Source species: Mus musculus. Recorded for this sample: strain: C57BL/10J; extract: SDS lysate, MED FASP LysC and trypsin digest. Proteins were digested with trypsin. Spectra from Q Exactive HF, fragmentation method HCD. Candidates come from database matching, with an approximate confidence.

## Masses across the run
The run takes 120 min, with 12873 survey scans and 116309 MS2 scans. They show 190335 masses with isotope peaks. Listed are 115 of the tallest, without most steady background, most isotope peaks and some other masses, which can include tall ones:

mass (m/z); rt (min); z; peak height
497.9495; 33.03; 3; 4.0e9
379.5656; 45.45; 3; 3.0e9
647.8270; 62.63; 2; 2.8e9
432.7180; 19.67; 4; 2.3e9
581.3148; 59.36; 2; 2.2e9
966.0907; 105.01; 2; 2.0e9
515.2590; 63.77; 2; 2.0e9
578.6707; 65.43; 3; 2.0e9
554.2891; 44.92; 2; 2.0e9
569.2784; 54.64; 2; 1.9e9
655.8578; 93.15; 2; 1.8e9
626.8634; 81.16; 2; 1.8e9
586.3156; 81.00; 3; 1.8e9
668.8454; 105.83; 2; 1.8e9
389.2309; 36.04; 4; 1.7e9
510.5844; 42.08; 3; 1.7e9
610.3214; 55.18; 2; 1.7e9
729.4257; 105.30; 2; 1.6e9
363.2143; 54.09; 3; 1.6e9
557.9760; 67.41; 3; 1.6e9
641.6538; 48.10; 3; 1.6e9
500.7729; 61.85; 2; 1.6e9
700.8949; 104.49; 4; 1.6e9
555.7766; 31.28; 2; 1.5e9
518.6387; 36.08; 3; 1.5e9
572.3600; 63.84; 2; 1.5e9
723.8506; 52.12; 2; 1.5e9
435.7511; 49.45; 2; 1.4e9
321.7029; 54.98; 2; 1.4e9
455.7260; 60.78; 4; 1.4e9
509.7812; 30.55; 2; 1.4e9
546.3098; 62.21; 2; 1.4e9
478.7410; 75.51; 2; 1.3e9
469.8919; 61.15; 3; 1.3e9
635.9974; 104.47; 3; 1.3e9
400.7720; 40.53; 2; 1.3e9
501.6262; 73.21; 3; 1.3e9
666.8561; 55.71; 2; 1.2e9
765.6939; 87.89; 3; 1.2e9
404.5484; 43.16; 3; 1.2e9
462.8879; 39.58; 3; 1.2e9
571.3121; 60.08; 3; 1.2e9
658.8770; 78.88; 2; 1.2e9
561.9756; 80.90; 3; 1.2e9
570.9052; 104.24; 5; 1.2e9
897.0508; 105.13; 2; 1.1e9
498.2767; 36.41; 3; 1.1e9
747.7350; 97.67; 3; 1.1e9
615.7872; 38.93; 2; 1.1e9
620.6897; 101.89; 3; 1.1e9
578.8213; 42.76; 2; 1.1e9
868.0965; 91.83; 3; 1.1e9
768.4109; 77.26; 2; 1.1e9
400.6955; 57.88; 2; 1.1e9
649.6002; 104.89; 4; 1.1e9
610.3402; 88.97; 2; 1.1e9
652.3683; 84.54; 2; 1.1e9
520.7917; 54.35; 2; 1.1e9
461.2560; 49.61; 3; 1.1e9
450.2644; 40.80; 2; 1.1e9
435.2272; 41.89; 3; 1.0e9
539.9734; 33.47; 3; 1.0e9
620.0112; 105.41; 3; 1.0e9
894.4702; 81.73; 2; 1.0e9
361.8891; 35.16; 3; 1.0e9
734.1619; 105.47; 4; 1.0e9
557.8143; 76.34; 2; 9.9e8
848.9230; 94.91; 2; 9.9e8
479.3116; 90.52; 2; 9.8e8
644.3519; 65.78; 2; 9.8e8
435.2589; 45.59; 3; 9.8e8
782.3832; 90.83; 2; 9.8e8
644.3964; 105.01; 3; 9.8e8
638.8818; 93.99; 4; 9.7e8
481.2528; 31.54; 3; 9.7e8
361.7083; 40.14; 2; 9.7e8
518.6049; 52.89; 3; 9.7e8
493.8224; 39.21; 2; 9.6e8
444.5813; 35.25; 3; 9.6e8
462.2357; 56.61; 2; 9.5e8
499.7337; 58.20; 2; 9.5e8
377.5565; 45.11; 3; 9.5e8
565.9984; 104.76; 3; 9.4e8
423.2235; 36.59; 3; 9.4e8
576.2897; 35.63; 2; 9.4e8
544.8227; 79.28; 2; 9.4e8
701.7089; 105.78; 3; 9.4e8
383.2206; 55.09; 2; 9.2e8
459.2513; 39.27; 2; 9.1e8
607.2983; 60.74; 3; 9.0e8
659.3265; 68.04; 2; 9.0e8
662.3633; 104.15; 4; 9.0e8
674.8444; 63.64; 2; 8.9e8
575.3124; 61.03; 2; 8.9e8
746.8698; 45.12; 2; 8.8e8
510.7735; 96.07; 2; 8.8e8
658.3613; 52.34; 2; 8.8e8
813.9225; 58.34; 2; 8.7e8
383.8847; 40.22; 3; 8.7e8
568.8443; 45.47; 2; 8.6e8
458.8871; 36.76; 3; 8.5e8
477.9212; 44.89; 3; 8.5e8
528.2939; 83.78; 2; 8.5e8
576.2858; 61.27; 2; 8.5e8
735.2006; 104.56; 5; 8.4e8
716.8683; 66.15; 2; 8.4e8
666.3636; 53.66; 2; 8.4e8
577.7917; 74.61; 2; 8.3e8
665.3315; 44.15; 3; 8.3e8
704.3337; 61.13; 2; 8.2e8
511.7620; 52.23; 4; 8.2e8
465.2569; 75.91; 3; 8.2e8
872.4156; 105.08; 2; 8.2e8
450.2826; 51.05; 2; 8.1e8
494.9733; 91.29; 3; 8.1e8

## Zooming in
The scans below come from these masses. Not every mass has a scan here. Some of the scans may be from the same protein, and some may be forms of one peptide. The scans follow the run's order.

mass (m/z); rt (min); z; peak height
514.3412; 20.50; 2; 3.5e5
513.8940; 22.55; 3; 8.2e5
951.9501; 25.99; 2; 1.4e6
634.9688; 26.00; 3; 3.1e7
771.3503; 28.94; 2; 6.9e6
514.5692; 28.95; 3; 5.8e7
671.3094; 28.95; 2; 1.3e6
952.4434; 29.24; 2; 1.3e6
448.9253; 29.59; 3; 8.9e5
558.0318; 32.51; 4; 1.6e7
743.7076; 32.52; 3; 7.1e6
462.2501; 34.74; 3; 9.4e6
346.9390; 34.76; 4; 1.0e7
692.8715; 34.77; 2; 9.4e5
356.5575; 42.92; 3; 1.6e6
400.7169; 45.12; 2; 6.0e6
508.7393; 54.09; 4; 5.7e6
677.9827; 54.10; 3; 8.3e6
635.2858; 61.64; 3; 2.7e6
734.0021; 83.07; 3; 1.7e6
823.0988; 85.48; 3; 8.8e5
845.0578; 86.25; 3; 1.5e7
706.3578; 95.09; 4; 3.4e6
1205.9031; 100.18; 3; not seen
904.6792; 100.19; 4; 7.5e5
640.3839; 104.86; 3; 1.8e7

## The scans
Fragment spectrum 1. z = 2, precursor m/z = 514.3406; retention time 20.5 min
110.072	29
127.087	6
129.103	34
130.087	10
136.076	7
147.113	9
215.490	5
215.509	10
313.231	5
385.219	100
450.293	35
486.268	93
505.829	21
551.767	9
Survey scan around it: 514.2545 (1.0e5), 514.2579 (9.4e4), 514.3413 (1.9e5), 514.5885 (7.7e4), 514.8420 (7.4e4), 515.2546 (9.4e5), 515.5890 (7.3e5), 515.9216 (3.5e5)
Interpreted peaks: none
Best candidate: no confident match

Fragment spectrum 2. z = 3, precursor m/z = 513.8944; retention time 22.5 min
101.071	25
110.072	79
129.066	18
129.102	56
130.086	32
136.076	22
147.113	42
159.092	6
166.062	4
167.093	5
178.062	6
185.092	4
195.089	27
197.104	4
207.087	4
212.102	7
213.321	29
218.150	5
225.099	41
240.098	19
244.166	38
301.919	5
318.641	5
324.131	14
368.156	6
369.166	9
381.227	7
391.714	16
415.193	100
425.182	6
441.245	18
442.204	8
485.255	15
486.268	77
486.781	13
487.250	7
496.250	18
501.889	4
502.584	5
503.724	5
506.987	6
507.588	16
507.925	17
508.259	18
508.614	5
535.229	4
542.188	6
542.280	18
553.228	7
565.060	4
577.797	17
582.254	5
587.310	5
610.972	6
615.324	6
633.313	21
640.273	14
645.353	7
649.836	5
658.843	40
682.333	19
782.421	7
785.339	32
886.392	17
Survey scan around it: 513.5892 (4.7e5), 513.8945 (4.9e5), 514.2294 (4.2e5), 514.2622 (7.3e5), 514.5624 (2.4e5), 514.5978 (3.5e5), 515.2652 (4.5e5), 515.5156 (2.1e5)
Interpreted peaks: 110.072 [Imm-H] | 129.102 [y1-H2O] | 147.113 [y1] | 244.166 [y2] | 785.339 [y6] | 130.086 [y1-NH3] | 195.089 [b2] | 101.071 [Imm-Q] | 682.333 [y5] | 496.250 [y4] | 886.392 [y7] | 324.131 [b3] | 369.166 [b7-H2O++] | 381.227 [y3] | 553.228 [b5] | 368.156 [int. HET] | 542.188 [int. CWDH] | 159.092 [Imm-W] | 425.182 [b4] | 167.093 [a2] | 318.641 [b6-H2O++] | 535.229 [b5-H2O]
Best candidate: GHETQTTCWDHPK
P(correct): 0.99

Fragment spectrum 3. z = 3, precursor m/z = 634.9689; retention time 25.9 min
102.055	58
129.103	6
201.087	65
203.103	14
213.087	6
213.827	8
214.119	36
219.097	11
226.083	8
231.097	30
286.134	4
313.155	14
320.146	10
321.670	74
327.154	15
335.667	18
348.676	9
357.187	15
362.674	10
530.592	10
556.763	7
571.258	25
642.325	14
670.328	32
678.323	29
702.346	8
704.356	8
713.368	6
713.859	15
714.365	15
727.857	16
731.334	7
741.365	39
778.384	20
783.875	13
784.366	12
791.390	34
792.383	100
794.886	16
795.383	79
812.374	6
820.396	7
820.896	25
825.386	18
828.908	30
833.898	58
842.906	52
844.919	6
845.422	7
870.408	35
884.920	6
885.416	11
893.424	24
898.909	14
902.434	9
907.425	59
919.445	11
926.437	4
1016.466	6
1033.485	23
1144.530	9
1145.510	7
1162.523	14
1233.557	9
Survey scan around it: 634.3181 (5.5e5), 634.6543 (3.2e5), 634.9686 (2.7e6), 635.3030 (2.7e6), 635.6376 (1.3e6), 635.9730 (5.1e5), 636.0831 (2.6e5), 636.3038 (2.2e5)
Interpreted peaks: 792.383 [b14++] | 201.087 [y2-H2O] | 907.425 [b16++] | 102.055 [Imm-E] | 833.898 [b15-H2O++] | 842.906 [b15++] | 741.365 [b7] | 214.119 [int. NV] | 870.408 [b8] | 791.390 [y7] | 670.328 [b6] | 231.097 [int. ET] | 678.323 [b12++] | 571.258 [b5] | 1033.485 [y9] | 335.667 [b6++] | 727.857 [b13++] | 327.154 [b6-NH3++] | 1162.523 [y10] | 898.909 [b16-NH3++] | 203.103 [int. ET-CO] | 783.875 [b14-NH3++] | 219.097 [y2] | 919.445 [y8] | 320.146 [y3] | 362.674 [b7-NH3++] | 1233.557 [y11] | 1144.530 [y10-H2O] | 902.434 [y8-NH3] | 704.356 [y6] | 1145.510 [y10-NH3] | 556.763 [b10++] | 213.087 [int. ET-H2O] | 1016.466 [y9-NH3] | 713.368 [a7] | 286.134 [b5++]
Best candidate: GERNNVAENQSRVETEA
P(correct): 0.99

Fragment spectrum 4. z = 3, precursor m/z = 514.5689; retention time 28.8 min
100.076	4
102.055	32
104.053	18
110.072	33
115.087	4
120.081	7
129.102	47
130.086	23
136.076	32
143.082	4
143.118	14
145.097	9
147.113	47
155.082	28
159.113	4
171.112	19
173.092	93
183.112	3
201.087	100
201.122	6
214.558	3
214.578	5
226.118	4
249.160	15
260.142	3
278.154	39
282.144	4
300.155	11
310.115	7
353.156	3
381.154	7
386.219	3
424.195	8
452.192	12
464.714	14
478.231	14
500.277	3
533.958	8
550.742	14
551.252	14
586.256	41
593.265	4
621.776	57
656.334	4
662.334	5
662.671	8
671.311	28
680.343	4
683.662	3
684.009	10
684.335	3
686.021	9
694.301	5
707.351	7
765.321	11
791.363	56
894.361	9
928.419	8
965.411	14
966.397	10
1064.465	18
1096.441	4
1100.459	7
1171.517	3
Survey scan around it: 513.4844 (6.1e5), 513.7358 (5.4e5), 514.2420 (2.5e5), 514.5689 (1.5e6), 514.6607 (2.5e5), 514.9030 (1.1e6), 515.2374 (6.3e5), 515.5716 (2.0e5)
Interpreted peaks: 201.087 [b2] | 173.092 [a2] | 621.776 [y12++] | 791.363 [y7] | 129.102 [y1-H2O] | 147.113 [y1] | 586.256 [y11++] | 278.154 [y2] | 110.072 [Imm-H] | 102.055 [Imm-E] | 671.311 [y13++] | 130.086 [y1-NH3] | 171.112 [int. VA] | 104.053 [Imm-M] | 1064.465 [b11] | 550.742 [y10++] | 464.714 [y8++] | 478.231 [y4] | 143.118 [int. VA-CO] | 300.155 [b3] | 928.419 [y8] | 381.154 [int. AGDH] | 1100.459 [y10] | 310.115 [int. GDH] | 694.301 [y6] | 115.087 [int. AA-CO] | 143.082 [int. AA] | 593.265 [y5] | 282.144 [b3-H2O] | 260.142 [y2-H2O] | 1171.517 [y11]
Best candidate: AEVAAGDHPTDAEMK
P(correct): 0.99

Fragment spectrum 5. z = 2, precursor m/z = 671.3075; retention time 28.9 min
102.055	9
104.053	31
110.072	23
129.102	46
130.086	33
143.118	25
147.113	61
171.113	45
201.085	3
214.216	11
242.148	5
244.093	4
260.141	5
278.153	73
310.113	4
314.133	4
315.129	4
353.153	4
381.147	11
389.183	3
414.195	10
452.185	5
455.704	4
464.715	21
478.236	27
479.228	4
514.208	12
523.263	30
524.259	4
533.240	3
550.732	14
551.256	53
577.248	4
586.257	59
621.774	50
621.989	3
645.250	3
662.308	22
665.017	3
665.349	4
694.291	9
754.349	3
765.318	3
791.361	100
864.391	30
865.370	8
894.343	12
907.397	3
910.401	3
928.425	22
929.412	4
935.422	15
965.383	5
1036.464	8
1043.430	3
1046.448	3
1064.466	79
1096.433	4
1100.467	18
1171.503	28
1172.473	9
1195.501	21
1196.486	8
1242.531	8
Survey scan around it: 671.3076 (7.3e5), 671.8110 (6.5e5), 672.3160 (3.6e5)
Against scan 4, this peptide measures about 200.08 Da lighter. The two peak together, so the shorter may have broken off the longer in the ion source. Recurring here: scan 4's y7, y8, y8++, y10, y10++, y11, y11++ and y12++. Shifted by that mass: scan 4's b11 to 864.391 (b9 here).
Interpreted peaks: 791.361 [y7] | 1064.466 [b11] | 278.153 [y2] | 147.113 [y1] | 586.257 [y11++] | 551.256 [b6] | 621.774 [y12++] | 129.102 [y1-H2O] | 171.113 [b2] | 130.086 [y1-NH3] | 104.053 [Imm-M] | 864.391 [b9] | 523.263 [a6] | 1171.503 [y11] | 478.236 [y4] | 143.118 [a2] | 110.072 [Imm-H] | 662.308 [parent-H2O++] | 928.425 [y8] | 464.715 [y8++] | 1195.501 [b12] | 1100.467 [y10] | 935.422 [b10] | 550.732 [y10++] | 414.195 [b5] | 102.055 [Imm-E] | 1242.531 [y12] | 1036.464 [a11] | 260.141 [y2-H2O] | 242.148 [b3] | 577.248 [y11-H2O++] | 455.704 [y8-H2O++] | 244.093 [int. AGD] | 315.129 [int. AAGD] | 314.133 [int. PTD] | 310.113 [int. GDH] | 645.250 [int. PTDAEM] | 533.240 [b6-H2O] | 1046.448 [b11-H2O] | 201.085 [int. AE] | 389.183 [y3-H2O] | 910.401 [y8-H2O] | 1043.430 [y9]
Best candidate: VAAGDHPTDAEMK
P(correct): 0.99

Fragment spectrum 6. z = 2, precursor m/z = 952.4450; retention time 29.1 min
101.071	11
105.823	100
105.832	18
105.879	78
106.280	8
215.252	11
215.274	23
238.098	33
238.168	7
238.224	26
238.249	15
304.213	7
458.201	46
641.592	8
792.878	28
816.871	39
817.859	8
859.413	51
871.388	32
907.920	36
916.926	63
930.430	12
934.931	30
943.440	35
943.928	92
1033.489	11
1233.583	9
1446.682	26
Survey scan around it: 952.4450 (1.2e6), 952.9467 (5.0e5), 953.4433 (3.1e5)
Against scan 3, the neutral mass is about 0.99 Da heavier. Recurring here: that scan's y9 and y11. Shifted by that mass, divided by the ion's charge: that scan's b8 to 871.388, b14++ to 792.878, b16++ to 907.920.
Interpreted peaks: 943.928 [parent-NH3++] | 859.413 [y15++] | 458.201 [b4] | 907.920 [b16++] | 943.440 [parent-H2O++] | 871.388 [b8] | 792.878 [b14++] | 1446.682 [y13] | 1033.489 [y9] | 101.071 [Imm-Q] | 1233.583 [y11]
Best candidate: GERN(deam)NVAENQSRVETEA
P(correct): 0.85

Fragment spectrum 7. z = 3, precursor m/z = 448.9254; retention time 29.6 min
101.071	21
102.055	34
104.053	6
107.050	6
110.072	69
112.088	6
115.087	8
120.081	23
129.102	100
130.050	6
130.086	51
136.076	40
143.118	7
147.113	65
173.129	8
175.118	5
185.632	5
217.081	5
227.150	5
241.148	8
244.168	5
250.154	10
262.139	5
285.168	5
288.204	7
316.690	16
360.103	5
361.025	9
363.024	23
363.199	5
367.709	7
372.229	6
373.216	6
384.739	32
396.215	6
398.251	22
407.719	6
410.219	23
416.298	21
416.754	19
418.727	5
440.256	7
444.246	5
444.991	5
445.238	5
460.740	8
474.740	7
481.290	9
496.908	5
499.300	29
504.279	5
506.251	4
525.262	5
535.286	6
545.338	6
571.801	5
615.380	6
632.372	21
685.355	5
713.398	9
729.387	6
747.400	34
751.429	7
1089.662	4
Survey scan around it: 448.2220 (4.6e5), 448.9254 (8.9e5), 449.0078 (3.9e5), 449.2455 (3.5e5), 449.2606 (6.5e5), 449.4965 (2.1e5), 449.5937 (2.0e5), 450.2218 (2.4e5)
Interpreted peaks: 129.102 [y1-H2O] | 147.113 [y1] | 130.086 [y1-NH3] | 747.400 [y6] | 102.055 [Imm-E] | 499.300 [b4] | 398.251 [b3] | 632.372 [y5] | 416.298 [y3] | 101.071 [Imm-Q] | 316.690 [y5++] | 250.154 [b4++] | 481.290 [b4-H2O] | 713.398 [b6] | 241.148 [b4-H2O++] | 545.338 [y4] | 729.387 [y6-H2O] | 112.088 [Imm-R-NH3] | 285.168 [b2]
Best candidate: RQITVDSELRK
P(correct): 0.99

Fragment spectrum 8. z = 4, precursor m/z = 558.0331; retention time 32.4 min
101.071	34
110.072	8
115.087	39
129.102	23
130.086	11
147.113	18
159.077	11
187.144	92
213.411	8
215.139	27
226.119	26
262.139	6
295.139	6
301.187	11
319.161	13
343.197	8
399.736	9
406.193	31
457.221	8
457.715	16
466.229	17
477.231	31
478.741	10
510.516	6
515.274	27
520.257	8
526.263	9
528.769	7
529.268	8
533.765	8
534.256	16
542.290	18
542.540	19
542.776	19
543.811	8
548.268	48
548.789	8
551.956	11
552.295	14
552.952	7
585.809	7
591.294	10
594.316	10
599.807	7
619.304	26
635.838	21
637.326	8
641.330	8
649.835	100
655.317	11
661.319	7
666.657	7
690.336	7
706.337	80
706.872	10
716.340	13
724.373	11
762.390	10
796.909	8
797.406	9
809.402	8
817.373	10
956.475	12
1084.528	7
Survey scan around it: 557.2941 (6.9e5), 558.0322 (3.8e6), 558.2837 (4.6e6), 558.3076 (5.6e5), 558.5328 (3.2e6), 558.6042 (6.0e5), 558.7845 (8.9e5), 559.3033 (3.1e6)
Interpreted peaks: 649.835 [b12++] | 187.144 [a2] | 706.337 [y8] | 548.268 [y6] | 101.071 [Imm-Q] | 406.193 [y4] | 477.231 [y5] | 215.139 [b2] | 619.304 [y7] | 226.119 [int. QP] | 129.102 [y1-H2O] | 147.113 [y1] | 466.229 [y10++] | 457.715 [y10-NH3++] | 319.161 [y3] | 130.086 [y1-NH3] | 159.077 [int. AS] | 817.373 [y9-NH3] | 762.390 [b14++] | 526.263 [int. PQSAAA] | 343.197 [b3] | 110.072 [Imm-H] | 457.221 [y10-H2O++] | 585.809 [b11++] | 262.139 [y2]
Best candidate: TLQFTAHRASGQPQSAAASGDK
P(correct): 0.99

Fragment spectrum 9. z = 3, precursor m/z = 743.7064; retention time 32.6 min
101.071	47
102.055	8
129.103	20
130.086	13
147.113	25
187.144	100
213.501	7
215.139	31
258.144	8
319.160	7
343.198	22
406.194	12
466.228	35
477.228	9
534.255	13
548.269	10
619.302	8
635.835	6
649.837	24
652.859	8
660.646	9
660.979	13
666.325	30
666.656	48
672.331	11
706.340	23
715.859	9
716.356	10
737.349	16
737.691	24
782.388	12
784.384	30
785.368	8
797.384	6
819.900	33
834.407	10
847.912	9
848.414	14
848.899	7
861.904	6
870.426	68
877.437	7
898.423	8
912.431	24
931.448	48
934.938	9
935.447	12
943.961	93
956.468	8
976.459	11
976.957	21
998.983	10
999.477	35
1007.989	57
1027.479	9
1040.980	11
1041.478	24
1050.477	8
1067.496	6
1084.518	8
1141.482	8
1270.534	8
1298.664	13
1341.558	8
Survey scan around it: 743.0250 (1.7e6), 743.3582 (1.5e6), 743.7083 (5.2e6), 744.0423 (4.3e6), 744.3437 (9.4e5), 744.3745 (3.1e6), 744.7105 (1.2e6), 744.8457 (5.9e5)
Same neutral mass as scan 8, in a different charge state and at about the same time. Shared peaks include that scan's y1, y3, y4, y5, y6, y7, y8 and y10++.
Interpreted peaks: 187.144 [a2] | 943.961 [y19++] | 870.426 [y18++] | 1007.989 [y20++] | 931.448 [y10] | 101.071 [Imm-Q] | 999.477 [y20-NH3++] | 466.228 [y10++] | 819.900 [y17++] | 215.139 [b2] | 784.384 [y16++] | 147.113 [y1] | 649.837 [b12++] | 706.340 [y8] | 343.198 [b3] | 129.103 [y1-H2O] | 130.086 [y1-NH3] | 1298.664 [b12] | 406.194 [y4] | 782.388 [b7-NH3] | 935.447 [y19-NH3++] | 672.331 [y20+++] | 998.983 [y20-H2O++] | 548.269 [y6] | 716.356 [y15++ M+1] | 715.859 [y15++] | 477.228 [y5] | 619.302 [y7] | 319.160 [y3] | 861.904 [y18-NH3++]
Best candidate: TLQFTAHRASGQPQSAAASGDK
P(correct): 0.99

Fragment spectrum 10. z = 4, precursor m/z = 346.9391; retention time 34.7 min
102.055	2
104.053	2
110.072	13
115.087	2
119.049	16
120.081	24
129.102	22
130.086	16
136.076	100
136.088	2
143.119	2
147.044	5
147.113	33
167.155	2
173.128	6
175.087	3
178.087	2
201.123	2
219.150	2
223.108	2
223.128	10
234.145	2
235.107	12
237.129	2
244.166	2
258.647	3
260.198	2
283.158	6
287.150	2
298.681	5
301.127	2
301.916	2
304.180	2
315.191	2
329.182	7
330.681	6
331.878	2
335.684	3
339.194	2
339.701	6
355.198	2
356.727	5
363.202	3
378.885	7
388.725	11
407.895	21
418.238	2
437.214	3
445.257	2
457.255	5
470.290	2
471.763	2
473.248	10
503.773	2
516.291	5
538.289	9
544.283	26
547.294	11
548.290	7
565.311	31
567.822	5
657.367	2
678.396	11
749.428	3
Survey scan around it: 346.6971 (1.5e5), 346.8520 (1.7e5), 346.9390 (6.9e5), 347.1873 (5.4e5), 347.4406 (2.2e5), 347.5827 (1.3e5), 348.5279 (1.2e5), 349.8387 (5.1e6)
Interpreted peaks: 136.076 [Imm-Y] | 147.113 [y1] | 565.311 [y4] | 120.081 [Imm-F] | 129.102 [y1-H2O] | 407.895 [y11+++] | 130.086 [y1-NH3] | 678.396 [y5] | 547.294 [y4-H2O] | 548.290 [y4-NH3] | 378.885 [y10+++] | 339.701 [y5++] | 283.158 [y4++] | 567.822 [y10++] | 749.428 [y6] | 223.108 [a2] | 418.238 [y3]
Best candidate: YSSRAAALFRDK
P(correct): 0.99

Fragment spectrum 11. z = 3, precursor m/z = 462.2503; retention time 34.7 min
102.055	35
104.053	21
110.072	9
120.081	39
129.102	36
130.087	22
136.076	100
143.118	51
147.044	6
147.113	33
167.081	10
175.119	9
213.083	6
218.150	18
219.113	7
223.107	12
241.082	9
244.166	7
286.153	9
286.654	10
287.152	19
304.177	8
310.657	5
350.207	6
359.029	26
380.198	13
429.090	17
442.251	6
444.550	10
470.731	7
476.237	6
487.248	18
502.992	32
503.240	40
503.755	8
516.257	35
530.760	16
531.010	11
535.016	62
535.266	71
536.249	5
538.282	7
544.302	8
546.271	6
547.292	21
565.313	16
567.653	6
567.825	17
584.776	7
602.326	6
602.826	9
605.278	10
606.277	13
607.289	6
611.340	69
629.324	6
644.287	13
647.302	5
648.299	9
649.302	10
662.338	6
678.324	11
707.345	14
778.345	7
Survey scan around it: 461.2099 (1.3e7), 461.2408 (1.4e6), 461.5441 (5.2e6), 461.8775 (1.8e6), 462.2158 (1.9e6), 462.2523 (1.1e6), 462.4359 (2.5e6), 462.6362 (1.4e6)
Same neutral mass as scan 10, at another charge and at about the same time. The peaks in common include that scan's y1, y4 and y10++.
Interpreted peaks: 136.076 [Imm-Y] | 611.340 [y11++] | 120.081 [Imm-F] | 129.102 [y1-H2O] | 147.113 [y1] | 130.087 [y1-NH3] | 547.292 [y4-H2O] | 567.825 [y10++] | 565.313 [y4] | 707.345 [b7] | 223.107 [a2] | 602.826 [y11-NH3++] | 602.326 [y11-H2O++]
Best candidate: YSSRAAALFRDK
P(correct): 0.90
Apparently also in the isolation window: FRPDMEEEEAK, charge 3, m/z 460.88; its peaks: 218.150 [y2] | 304.177 [b2] | 476.237 [y4] | 516.257 [b4] | 605.278 [y5] | 647.302 [b5]

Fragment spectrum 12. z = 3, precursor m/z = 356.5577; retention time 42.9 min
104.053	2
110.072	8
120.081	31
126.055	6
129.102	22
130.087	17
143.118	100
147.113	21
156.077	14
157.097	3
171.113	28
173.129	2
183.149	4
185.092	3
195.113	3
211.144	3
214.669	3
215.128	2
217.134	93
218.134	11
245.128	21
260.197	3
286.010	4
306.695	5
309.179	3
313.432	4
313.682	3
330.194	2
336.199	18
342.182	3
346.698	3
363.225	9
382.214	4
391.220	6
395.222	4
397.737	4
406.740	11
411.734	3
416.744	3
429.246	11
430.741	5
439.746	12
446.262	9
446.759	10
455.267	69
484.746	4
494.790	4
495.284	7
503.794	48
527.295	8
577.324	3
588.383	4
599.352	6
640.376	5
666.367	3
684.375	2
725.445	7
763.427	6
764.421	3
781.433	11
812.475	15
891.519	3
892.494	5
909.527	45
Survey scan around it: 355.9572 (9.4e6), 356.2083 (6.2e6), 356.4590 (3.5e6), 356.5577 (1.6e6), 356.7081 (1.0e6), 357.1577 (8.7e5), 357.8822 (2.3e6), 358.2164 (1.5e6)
Interpreted peaks: 129.102 [y1-H2O] | 147.113 [y1] | 130.087 [y1-NH3] | 527.295 [b5] | 640.376 [b6] | 260.197 [y2]
Best candidate: ALRGEIAPLK
P(correct): 0.65
Apparently also in the isolation window: AVPFPPSHRLTAK, charge 4, m/z 355.96; its peaks: 171.113 [b2] | 588.383 [y5] | 725.445 [y6] | 812.475 [y7] | 909.527 [y8]

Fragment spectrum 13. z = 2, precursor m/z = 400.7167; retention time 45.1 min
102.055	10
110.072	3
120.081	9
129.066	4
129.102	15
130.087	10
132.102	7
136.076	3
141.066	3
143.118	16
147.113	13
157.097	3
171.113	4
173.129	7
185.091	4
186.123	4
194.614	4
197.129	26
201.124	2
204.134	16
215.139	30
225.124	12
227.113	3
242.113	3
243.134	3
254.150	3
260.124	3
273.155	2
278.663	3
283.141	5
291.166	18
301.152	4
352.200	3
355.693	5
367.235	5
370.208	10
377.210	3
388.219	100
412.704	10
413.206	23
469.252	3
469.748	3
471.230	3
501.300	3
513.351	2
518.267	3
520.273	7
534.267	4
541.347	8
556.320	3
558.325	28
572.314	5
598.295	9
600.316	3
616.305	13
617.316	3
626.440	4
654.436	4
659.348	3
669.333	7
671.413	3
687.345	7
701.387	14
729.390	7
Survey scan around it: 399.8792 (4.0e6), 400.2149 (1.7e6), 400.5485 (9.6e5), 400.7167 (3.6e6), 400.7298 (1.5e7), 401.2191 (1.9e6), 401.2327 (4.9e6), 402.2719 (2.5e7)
Interpreted peaks: none
Best candidate: unknown

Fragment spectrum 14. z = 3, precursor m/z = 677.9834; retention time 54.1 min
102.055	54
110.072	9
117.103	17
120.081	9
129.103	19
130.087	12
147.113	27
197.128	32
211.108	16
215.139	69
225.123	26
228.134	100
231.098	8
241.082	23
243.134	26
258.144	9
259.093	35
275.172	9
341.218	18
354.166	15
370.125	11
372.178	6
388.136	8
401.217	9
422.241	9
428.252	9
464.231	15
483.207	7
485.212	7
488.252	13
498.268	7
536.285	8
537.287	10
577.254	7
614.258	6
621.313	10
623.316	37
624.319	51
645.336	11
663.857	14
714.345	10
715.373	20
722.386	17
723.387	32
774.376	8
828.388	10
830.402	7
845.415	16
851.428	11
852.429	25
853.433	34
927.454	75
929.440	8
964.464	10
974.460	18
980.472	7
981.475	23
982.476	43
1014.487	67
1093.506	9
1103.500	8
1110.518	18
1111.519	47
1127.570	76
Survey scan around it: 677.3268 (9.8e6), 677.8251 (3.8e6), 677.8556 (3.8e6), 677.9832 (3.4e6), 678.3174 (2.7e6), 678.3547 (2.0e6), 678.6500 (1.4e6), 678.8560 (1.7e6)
Interpreted peaks: 102.055 [Imm-E] | 147.113 [y1] | 129.103 [y1-H2O] | 974.460 [y8] | 845.415 [y7] | 488.252 [b4] | 130.087 [y1-NH3] | 645.336 [y5] | 828.388 [b7] | 714.345 [b6] | 110.072 [Imm-H] | 120.081 [Imm-F] | 929.440 [b8] | 1103.500 [y9] | 774.376 [y6] | 498.268 [y4]
Best candidate: KPFDPENTEEAEFHVDK
P(correct): 0.90
Apparently also in the isolation window: VQISPDSGGLPER, charge 2, m/z 677.85; its peaks: 228.134 [b2] | 341.218 [b3] | 401.217 [y3] | 428.252 [b4] | 715.373 [y7] | 830.402 [y8] | 927.454 [y9] | 1014.487 [y10] | 1127.570 [y11]

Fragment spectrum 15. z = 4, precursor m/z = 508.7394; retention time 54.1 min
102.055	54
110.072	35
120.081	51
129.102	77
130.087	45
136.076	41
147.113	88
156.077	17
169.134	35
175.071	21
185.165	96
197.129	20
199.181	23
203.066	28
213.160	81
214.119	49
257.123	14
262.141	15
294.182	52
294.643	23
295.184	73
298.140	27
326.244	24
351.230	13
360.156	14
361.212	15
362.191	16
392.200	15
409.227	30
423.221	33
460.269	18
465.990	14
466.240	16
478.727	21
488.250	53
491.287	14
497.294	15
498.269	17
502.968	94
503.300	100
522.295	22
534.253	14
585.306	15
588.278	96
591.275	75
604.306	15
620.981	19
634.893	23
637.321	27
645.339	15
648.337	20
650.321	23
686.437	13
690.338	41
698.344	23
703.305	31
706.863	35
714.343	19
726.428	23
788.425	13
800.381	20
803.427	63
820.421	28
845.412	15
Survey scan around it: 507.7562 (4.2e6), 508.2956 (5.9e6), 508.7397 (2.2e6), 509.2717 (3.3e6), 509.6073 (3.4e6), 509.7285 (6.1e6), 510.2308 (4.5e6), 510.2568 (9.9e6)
The same neutral mass as scan 14, at another charge and at about the same time. Shared peaks include that scan's b4, b6, y1, y4, y5 and y7.
Interpreted peaks: 147.113 [y1] | 129.102 [y1-H2O] | 102.055 [Imm-E] | 488.250 [b4] | 120.081 [Imm-F] | 130.087 [y1-NH3] | 110.072 [Imm-H] | 478.727 [y8-H2O++] | 714.343 [b6] | 498.269 [y4] | 585.306 [b5] | 645.339 [y5] | 262.141 [y2] | 361.212 [y3] | 845.412 [y7]
Best candidate: KPFDPENTEEAEFHVDK
P(correct): 0.99
Apparently also in the isolation window: ILRQTNYDVFEK, charge 3, m/z 509.27; its peaks: 522.295 [y4] | 637.321 [y5] | 726.428 [b6] | 800.381 [y6]

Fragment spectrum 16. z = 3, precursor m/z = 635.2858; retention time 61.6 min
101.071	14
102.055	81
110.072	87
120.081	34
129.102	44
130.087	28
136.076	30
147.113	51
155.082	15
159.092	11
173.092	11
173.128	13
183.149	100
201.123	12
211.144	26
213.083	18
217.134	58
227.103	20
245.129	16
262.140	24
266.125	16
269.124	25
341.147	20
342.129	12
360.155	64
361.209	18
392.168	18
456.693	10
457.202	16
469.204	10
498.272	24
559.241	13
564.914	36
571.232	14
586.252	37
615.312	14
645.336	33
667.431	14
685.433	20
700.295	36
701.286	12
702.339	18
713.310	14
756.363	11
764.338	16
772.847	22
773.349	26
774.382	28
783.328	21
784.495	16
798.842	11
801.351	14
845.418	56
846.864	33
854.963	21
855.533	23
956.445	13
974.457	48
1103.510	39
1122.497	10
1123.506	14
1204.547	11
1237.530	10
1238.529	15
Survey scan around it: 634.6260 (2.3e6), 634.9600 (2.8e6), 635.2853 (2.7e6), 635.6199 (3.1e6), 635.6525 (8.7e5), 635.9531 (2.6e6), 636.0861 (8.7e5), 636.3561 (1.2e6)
Compared with scan 14, the neutral mass is about 128.09 Da lighter. Shared peaks include that scan's y1, y4, y5, y6, y7, y8 and y9. Shifted by that mass: scan 14's b4 to 360.155 (b3 here), b6 to 586.252 (b5 here), b7 to 700.295 (b6 here), b8 to 801.351 (b7 here).
Interpreted peaks: 110.072 [Imm-H] | 102.055 [Imm-E] | 360.155 [b3] | 217.134 [a2] | 845.418 [y7] | 147.113 [y1] | 974.457 [y8] | 129.102 [y1-H2O] | 1103.510 [y9] | 586.252 [b5] | 700.295 [b6] | 120.081 [Imm-F] | 645.336 [y5] | 130.087 [y1-NH3] | 774.382 [y6] | 773.349 [a7] | 498.272 [y4] | 262.140 [y2] | 772.847 [y13++] | 783.328 [b7-H2O] | 227.103 [int. PE] | 341.147 [int. PEN] | 361.209 [y3] | 764.338 [y13-NH3++] | 245.129 [b2] | 801.351 [b7] | 956.445 [y8-H2O] | 342.129 [int. DPE] | 756.363 [y6-H2O] | 1204.547 [y10]
Best candidate: PFDPENTEEAEFHVDK
P(correct): 0.99

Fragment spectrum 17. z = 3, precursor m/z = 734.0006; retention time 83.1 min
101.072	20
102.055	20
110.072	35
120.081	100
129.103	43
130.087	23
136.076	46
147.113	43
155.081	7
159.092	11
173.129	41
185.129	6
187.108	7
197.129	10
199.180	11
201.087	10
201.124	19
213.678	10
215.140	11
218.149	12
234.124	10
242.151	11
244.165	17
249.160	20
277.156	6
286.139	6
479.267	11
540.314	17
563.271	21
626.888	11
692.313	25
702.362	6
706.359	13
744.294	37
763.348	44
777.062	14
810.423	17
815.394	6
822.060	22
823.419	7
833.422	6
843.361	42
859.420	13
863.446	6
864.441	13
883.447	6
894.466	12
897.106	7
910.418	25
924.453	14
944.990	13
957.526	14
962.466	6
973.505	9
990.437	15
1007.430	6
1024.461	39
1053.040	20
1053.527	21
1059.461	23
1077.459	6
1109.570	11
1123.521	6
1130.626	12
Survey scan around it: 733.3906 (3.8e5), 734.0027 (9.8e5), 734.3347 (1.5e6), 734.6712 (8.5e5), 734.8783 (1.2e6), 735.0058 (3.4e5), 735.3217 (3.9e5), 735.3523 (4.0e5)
Interpreted peaks: 120.081 [Imm-F] | 136.076 [Imm-Y] | 763.348 [y7] | 147.113 [y1] | 129.103 [y1-H2O] | 843.361 [b7] | 1024.461 [y9] | 744.294 [b6] | 110.072 [Imm-H] | 692.313 [y6] | 910.418 [y8] | 130.087 [y1-NH3] | 1059.461 [b9-H2O] | 563.271 [y5] | 102.055 [Imm-E] | 101.072 [Imm-Q] | 201.124 [y2-NH3] | 990.437 [b8] | 218.149 [y2] | 201.087 [int. AE] | 187.108 [int. SV] | 1077.459 [b9] | 1123.521 [y10] | 1007.430 [y9-NH3]
Best candidate: N(deam)HYQAEVFSVNFAESEEAK
P(correct): 0.90

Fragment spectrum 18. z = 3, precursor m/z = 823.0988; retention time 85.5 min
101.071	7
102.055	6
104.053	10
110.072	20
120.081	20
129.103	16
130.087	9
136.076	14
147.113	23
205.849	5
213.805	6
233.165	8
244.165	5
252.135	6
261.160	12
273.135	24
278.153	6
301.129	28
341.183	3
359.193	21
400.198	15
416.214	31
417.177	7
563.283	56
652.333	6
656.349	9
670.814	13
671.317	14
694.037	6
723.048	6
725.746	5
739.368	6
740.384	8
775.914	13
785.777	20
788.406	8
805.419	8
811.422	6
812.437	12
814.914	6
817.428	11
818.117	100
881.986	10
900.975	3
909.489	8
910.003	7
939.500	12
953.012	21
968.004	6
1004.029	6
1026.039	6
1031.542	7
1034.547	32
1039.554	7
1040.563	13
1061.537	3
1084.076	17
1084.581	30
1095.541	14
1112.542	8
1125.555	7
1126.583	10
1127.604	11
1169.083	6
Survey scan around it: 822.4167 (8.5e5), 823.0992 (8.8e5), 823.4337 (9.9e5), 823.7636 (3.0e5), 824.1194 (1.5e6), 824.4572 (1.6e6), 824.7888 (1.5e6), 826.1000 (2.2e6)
Interpreted peaks: 1034.547 [y18++] | 1084.581 [y19++ M+1] | 301.129 [b2] | 273.135 [a2] | 147.113 [y1] | 953.012 [y17++] | 110.072 [Imm-H] | 1084.076 [y19++] | 129.103 [y1-H2O] | 400.198 [b3] | 136.076 [Imm-Y] | 817.428 [parent-NH3+++] | 130.087 [y1-NH3] | 909.489 [y16++] | 102.055 [Imm-E] | 1026.039 [y18-NH3++] | 900.975 [y16-NH3++]
Best candidate: NWVYSHDGVSLHELLARELTK
P(correct): 0.90

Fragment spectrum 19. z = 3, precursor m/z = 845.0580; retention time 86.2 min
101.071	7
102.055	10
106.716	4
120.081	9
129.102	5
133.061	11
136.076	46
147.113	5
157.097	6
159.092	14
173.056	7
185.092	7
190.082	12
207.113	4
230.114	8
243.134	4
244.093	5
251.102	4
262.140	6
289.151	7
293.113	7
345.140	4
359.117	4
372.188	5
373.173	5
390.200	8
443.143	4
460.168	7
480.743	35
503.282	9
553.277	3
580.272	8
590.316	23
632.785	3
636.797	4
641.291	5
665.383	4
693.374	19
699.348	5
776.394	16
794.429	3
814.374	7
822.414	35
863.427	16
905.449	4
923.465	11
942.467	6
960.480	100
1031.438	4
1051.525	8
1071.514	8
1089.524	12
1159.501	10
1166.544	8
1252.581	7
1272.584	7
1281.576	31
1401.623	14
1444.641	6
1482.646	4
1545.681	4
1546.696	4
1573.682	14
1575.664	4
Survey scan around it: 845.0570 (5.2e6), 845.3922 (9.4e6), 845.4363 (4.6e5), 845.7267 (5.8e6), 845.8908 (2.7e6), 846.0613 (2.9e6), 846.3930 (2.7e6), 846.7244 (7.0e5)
Interpreted peaks: 960.480 [y8] | 136.076 [Imm-Y] | 822.414 [b6] | 480.743 [y8++] | 1281.576 [b10] | 590.316 [y5] | 693.374 [b5] | 776.394 [y6] | 863.427 [y7] | 159.092 [Imm-W] | 1573.682 [b12] | 1089.524 [y9] | 923.465 [b7] | 102.055 [Imm-E] | 120.081 [Imm-F] | 503.282 [y4] | 230.114 [int. TQ] | 1166.544 [b9] | 390.200 [y3] | 1051.525 [b8] | 1071.514 [y9-H2O] | 460.168 [int. TQDD] | 185.092 [int. PS] | 1252.581 [y10] | 101.071 [Imm-Q] | 293.113 [int. YE] | 942.467 [y8-H2O] | 1444.641 [b11] | 262.140 [y2] | 157.097 [int. PS-CO] | 641.291 [b10++] | 147.113 [y1] | 129.102 [y1-H2O] | 372.188 [y3-H2O] | 373.173 [y3-NH3] | 244.093 [int. QD] | 699.348 [int. PSWSLQ] | 1482.646 [y12] | 243.134 [int. LE] | 1546.696 [a12 M+1] | 345.140 [int. TQD] | 1545.681 [a12] | 905.449 [b7-H2O] | 632.785 [b10-NH3++]
Best candidate: FREFLETQDDYEPSWSLQDK
P(correct): 0.99

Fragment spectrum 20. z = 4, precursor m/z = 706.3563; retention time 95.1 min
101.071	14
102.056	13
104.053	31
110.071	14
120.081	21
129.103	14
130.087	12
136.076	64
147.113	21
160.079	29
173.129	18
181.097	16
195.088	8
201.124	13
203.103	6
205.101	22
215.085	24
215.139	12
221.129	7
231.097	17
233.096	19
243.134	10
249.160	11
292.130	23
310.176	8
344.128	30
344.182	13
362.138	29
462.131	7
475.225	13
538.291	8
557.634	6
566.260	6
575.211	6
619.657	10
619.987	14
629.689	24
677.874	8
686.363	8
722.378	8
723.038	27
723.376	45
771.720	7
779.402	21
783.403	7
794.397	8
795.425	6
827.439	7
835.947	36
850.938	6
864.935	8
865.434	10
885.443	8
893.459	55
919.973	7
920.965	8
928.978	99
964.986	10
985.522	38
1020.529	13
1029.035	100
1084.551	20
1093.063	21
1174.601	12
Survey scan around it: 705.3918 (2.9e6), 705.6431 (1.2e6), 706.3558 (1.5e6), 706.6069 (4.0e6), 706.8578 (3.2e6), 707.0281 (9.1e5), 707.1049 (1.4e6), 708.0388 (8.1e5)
Interpreted peaks: 1029.035 [y18++] | 928.978 [y16++] | 136.076 [Imm-Y] | 893.459 [y15++] | 985.522 [y17++] | 835.947 [y14++] | 104.053 [Imm-M] | 344.128 [b3-H2O] | 362.138 [b3] | 215.085 [b2-H2O] | 292.130 [int. YQ] | 205.101 [a2] | 1093.063 [y19++] | 120.081 [Imm-F] | 779.402 [y13++] | 147.113 [y1] | 1084.551 [y19-NH3++] | 233.096 [b2] | 173.129 [int. SL-CO] | 231.097 [int. TE] | 101.071 [Imm-Q] | 129.103 [y1-H2O] | 619.987 [y16+++ M+1] | 475.225 [b4] | 1020.529 [y18-NH3++] | 201.124 [int. SL] | 102.056 [Imm-E] | 344.182 [int. TEL] | 215.139 [int. EL-CO] | 1174.601 [y20++] | 130.087 [y1-NH3] | 243.134 [int. EL] | 619.657 [y16+++] | 722.378 [y12++] | 686.363 [y18+++] | 919.973 [y16-H2O++] | 827.439 [y14-NH3++] | 783.403 [y20+++] | 203.103 [int. TE-CO] | 557.634 [y14+++]
Best candidate: MTELYQSLADLNNVRFSAYRTAMK
P(correct): 0.99

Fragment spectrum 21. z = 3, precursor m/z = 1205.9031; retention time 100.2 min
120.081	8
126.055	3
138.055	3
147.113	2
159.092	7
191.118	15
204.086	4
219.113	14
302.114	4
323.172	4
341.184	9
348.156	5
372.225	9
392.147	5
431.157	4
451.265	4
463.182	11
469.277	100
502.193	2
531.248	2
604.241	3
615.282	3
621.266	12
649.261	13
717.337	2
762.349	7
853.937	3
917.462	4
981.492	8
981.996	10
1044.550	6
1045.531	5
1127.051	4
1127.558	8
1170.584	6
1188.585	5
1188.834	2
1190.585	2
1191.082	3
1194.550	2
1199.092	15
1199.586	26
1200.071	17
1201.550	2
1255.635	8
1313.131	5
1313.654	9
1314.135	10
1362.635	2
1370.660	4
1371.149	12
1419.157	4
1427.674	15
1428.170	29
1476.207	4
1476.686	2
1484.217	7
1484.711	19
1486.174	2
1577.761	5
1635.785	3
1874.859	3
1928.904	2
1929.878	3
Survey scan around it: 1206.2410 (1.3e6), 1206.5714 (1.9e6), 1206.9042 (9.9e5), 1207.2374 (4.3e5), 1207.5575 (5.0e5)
Interpreted peaks: 469.277 [y4] | 1428.170 [y26++ M+1] | 1199.586 [y22++ M+1] | 1484.711 [y27++ M+1] | 1199.092 [y22++] | 191.118 [a2] | 1427.674 [y26++] | 219.113 [b2] | 649.261 [b5] | 621.266 [a5] | 463.182 [b4] | 981.996 [y18++ M+1] | 372.225 [y3] | 1255.635 [y23++] | 120.081 [Imm-F] | 1127.558 [y20++ M+1] | 981.492 [y18++] | 1484.217 [y27++] | 762.349 [b6] | 159.092 [Imm-W] | 1044.550 [y10] | 1170.584 [y21++] | 1045.531 [y19++] | 392.147 [int. FED] | 1313.131 [y24++] | 348.156 [b3] | 917.462 [y16++] | 451.265 [y4-H2O] | 302.114 [int. DW] | 1419.157 [y26-NH3++] | 431.157 [int. EDW] | 1127.051 [y20++] | 323.172 [int. PPQ] | 1370.660 [y25++] | 1191.082 [y22-NH3++ M+1] | 147.113 [y1] | 1190.585 [y22-NH3++]
Best candidate: AFEDWLNDDLGSYQGAQENRYVGFGNTVPPQK
P(correct): 0.99

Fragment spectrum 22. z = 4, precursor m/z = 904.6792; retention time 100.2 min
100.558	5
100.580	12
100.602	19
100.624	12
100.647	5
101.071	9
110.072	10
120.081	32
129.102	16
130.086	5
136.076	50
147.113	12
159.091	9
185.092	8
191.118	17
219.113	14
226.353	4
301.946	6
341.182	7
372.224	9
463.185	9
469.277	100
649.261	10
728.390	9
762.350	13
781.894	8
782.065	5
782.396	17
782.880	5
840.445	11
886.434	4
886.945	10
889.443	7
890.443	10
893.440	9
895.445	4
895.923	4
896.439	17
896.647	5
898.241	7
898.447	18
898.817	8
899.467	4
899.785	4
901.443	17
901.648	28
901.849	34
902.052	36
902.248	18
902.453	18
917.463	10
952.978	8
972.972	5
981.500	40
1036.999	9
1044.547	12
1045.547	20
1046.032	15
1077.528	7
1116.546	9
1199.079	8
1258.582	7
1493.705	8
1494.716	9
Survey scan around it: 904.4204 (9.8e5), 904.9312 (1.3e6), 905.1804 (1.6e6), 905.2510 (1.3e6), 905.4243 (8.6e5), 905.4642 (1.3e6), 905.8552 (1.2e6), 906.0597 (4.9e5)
The same neutral mass as scan 21, at another charge and at about the same time. Recurring here: that scan's b6, y1, y3, y4, y10, y16++, y18++ and y22++.
Interpreted peaks: 469.277 [y4] | 136.076 [Imm-Y] | 981.500 [y18++] | 120.081 [Imm-F] | 191.118 [a2] | 129.102 [y1-H2O] | 219.113 [b2] | 762.350 [b6] | 147.113 [y1] | 1044.547 [y10] | 649.261 [b5] | 917.463 [y16++] | 101.071 [Imm-Q] | 159.091 [Imm-W] | 463.185 [b4] | 372.224 [y3] | 1036.999 [y19-NH3++] | 952.978 [y17++] | 1199.079 [y22++] | 130.086 [y1-NH3] | 972.972 [y18-NH3++]
Best candidate: AFEDWLNDDLGSYQGAQENRYVGFGNTVPPQK
P(correct): 0.90

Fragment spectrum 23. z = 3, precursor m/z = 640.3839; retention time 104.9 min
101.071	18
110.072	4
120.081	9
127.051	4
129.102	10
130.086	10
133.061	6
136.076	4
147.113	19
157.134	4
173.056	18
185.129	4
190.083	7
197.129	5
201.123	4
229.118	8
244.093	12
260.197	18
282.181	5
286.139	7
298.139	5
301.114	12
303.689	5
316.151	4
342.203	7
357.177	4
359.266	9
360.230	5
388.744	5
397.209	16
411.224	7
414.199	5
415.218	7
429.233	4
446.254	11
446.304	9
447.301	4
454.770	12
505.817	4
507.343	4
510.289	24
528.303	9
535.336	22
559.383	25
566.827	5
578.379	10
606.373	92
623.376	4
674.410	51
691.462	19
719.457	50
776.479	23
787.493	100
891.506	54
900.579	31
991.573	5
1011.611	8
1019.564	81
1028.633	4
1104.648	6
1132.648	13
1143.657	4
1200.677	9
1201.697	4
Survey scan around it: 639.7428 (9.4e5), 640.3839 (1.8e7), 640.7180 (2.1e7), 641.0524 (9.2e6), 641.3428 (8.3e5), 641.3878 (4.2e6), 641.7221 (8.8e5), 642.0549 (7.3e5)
Interpreted peaks: 787.493 [y7] | 1019.564 [b9] | 891.506 [b8-NH3] | 674.410 [y6] | 900.579 [y8] | 559.383 [y5] | 510.289 [b9++] | 147.113 [y1] | 101.071 [Imm-Q] | 1132.648 [b10] | 454.770 [b8++] | 446.254 [b8-NH3++] | 130.086 [y1-NH3] | 129.102 [y1-H2O] | 359.266 [y3] | 1011.611 [y9] | 229.118 [int. ID] | 342.203 [int. LID] | 1104.648 [a10] | 991.573 [a9] | 566.827 [b10++] | 298.139 [int. DTV-H2O] | 201.123 [int. TV] | 623.376 [b11++] | 316.151 [int. DTV] | 429.233 [int. IDTV]
Best candidate: TQIPLQARE(-h2o)LIDTVLVK
P(correct): 0.25
Alternatives: T(-h2o)QIPLQARELIDTVLVK (0.10)

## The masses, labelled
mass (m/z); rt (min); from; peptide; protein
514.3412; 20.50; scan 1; unknown; -
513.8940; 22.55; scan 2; GHETQTTCWDHPK; a variant or close relative of Dmd
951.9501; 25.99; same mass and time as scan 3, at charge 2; GERNNVAENQSRVETEA; Fkbp4
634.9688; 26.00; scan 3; GERNNVAENQSRVETEA; Fkbp4
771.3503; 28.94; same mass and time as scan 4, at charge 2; AEVAAGDHPTDAEMK; Fkbp4
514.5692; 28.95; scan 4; AEVAAGDHPTDAEMK; Fkbp4
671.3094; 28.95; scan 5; VAAGDHPTDAEMK; Fkbp4
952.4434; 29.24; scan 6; GERN(deam)NVAENQSRVETEA; Fkbp4
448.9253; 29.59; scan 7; RQITVDSELRK; Dmd
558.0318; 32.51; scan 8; TLQFTAHRASGQPQSAAASGDK; Arfgap1
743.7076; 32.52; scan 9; TLQFTAHRASGQPQSAAASGDK; Arfgap1
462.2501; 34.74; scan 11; YSSRAAALFRDK; Arfgap1
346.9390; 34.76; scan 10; YSSRAAALFRDK; Arfgap1
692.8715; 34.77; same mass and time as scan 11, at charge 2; YSSRAAALFRDK; Arfgap1
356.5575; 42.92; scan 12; ALRGEIAPLK (uncertain); Dmd, if the peptide is right
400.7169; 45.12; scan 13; unknown; -
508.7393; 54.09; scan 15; KPFDPENTEEAEFHVDK; Serpina1b
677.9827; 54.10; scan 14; KPFDPENTEEAEFHVDK; Serpina1b
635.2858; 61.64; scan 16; PFDPENTEEAEFHVDK; Serpina1b
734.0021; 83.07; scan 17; N(deam)HYQAEVFSVNFAESEEAK; Serpina1b (or a close relative)
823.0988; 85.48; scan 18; NWVYSHDGVSLHELLARELTK; Fxn
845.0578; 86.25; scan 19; FREFLETQDDYEPSWSLQDK; Arfgap1
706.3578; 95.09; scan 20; MTELYQSLADLNNVRFSAYRTAMK; Dmd
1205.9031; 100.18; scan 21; AFEDWLNDDLGSYQGAQENRYVGFGNTVPPQK; Arfgap1
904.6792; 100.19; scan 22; AFEDWLNDDLGSYQGAQENRYVGFGNTVPPQK; Arfgap1
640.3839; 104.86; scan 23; TQIPLQARE(-h2o)LIDTVLVK (only a guess); Birc2, if the peptide is right

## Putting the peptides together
- Scans 2, 7 and 20: 3 peptides of Dystrophin (Dmd, P11531) or of its close relatives. Scan 12 may belong here too.
- Scans 3, 4, 5 and 6: 3 peptides of Peptidyl-prolyl cis-trans isomerase FKBP4 (Fkbp4, P30416). These scans cover residues 427-458 of its 458 residues.
- Scans 8, 9, 10, 11, 19, 21 and 22: 4 peptides of ADP-ribosylation factor GTPase-activating protein 1 (Arfgap1, Q9EPJ9). These scans cover residues 83-114 and 141-194 of its 414 residues.
- Scans 14, 15, 16 and 17: 3 peptides of Alpha-1-antitrypsin 1-2 (Serpina1b, P22599). These scans cover residues 154-172 and 214-230 of its 413 residues. 1 of the peptides could also come from a close relative.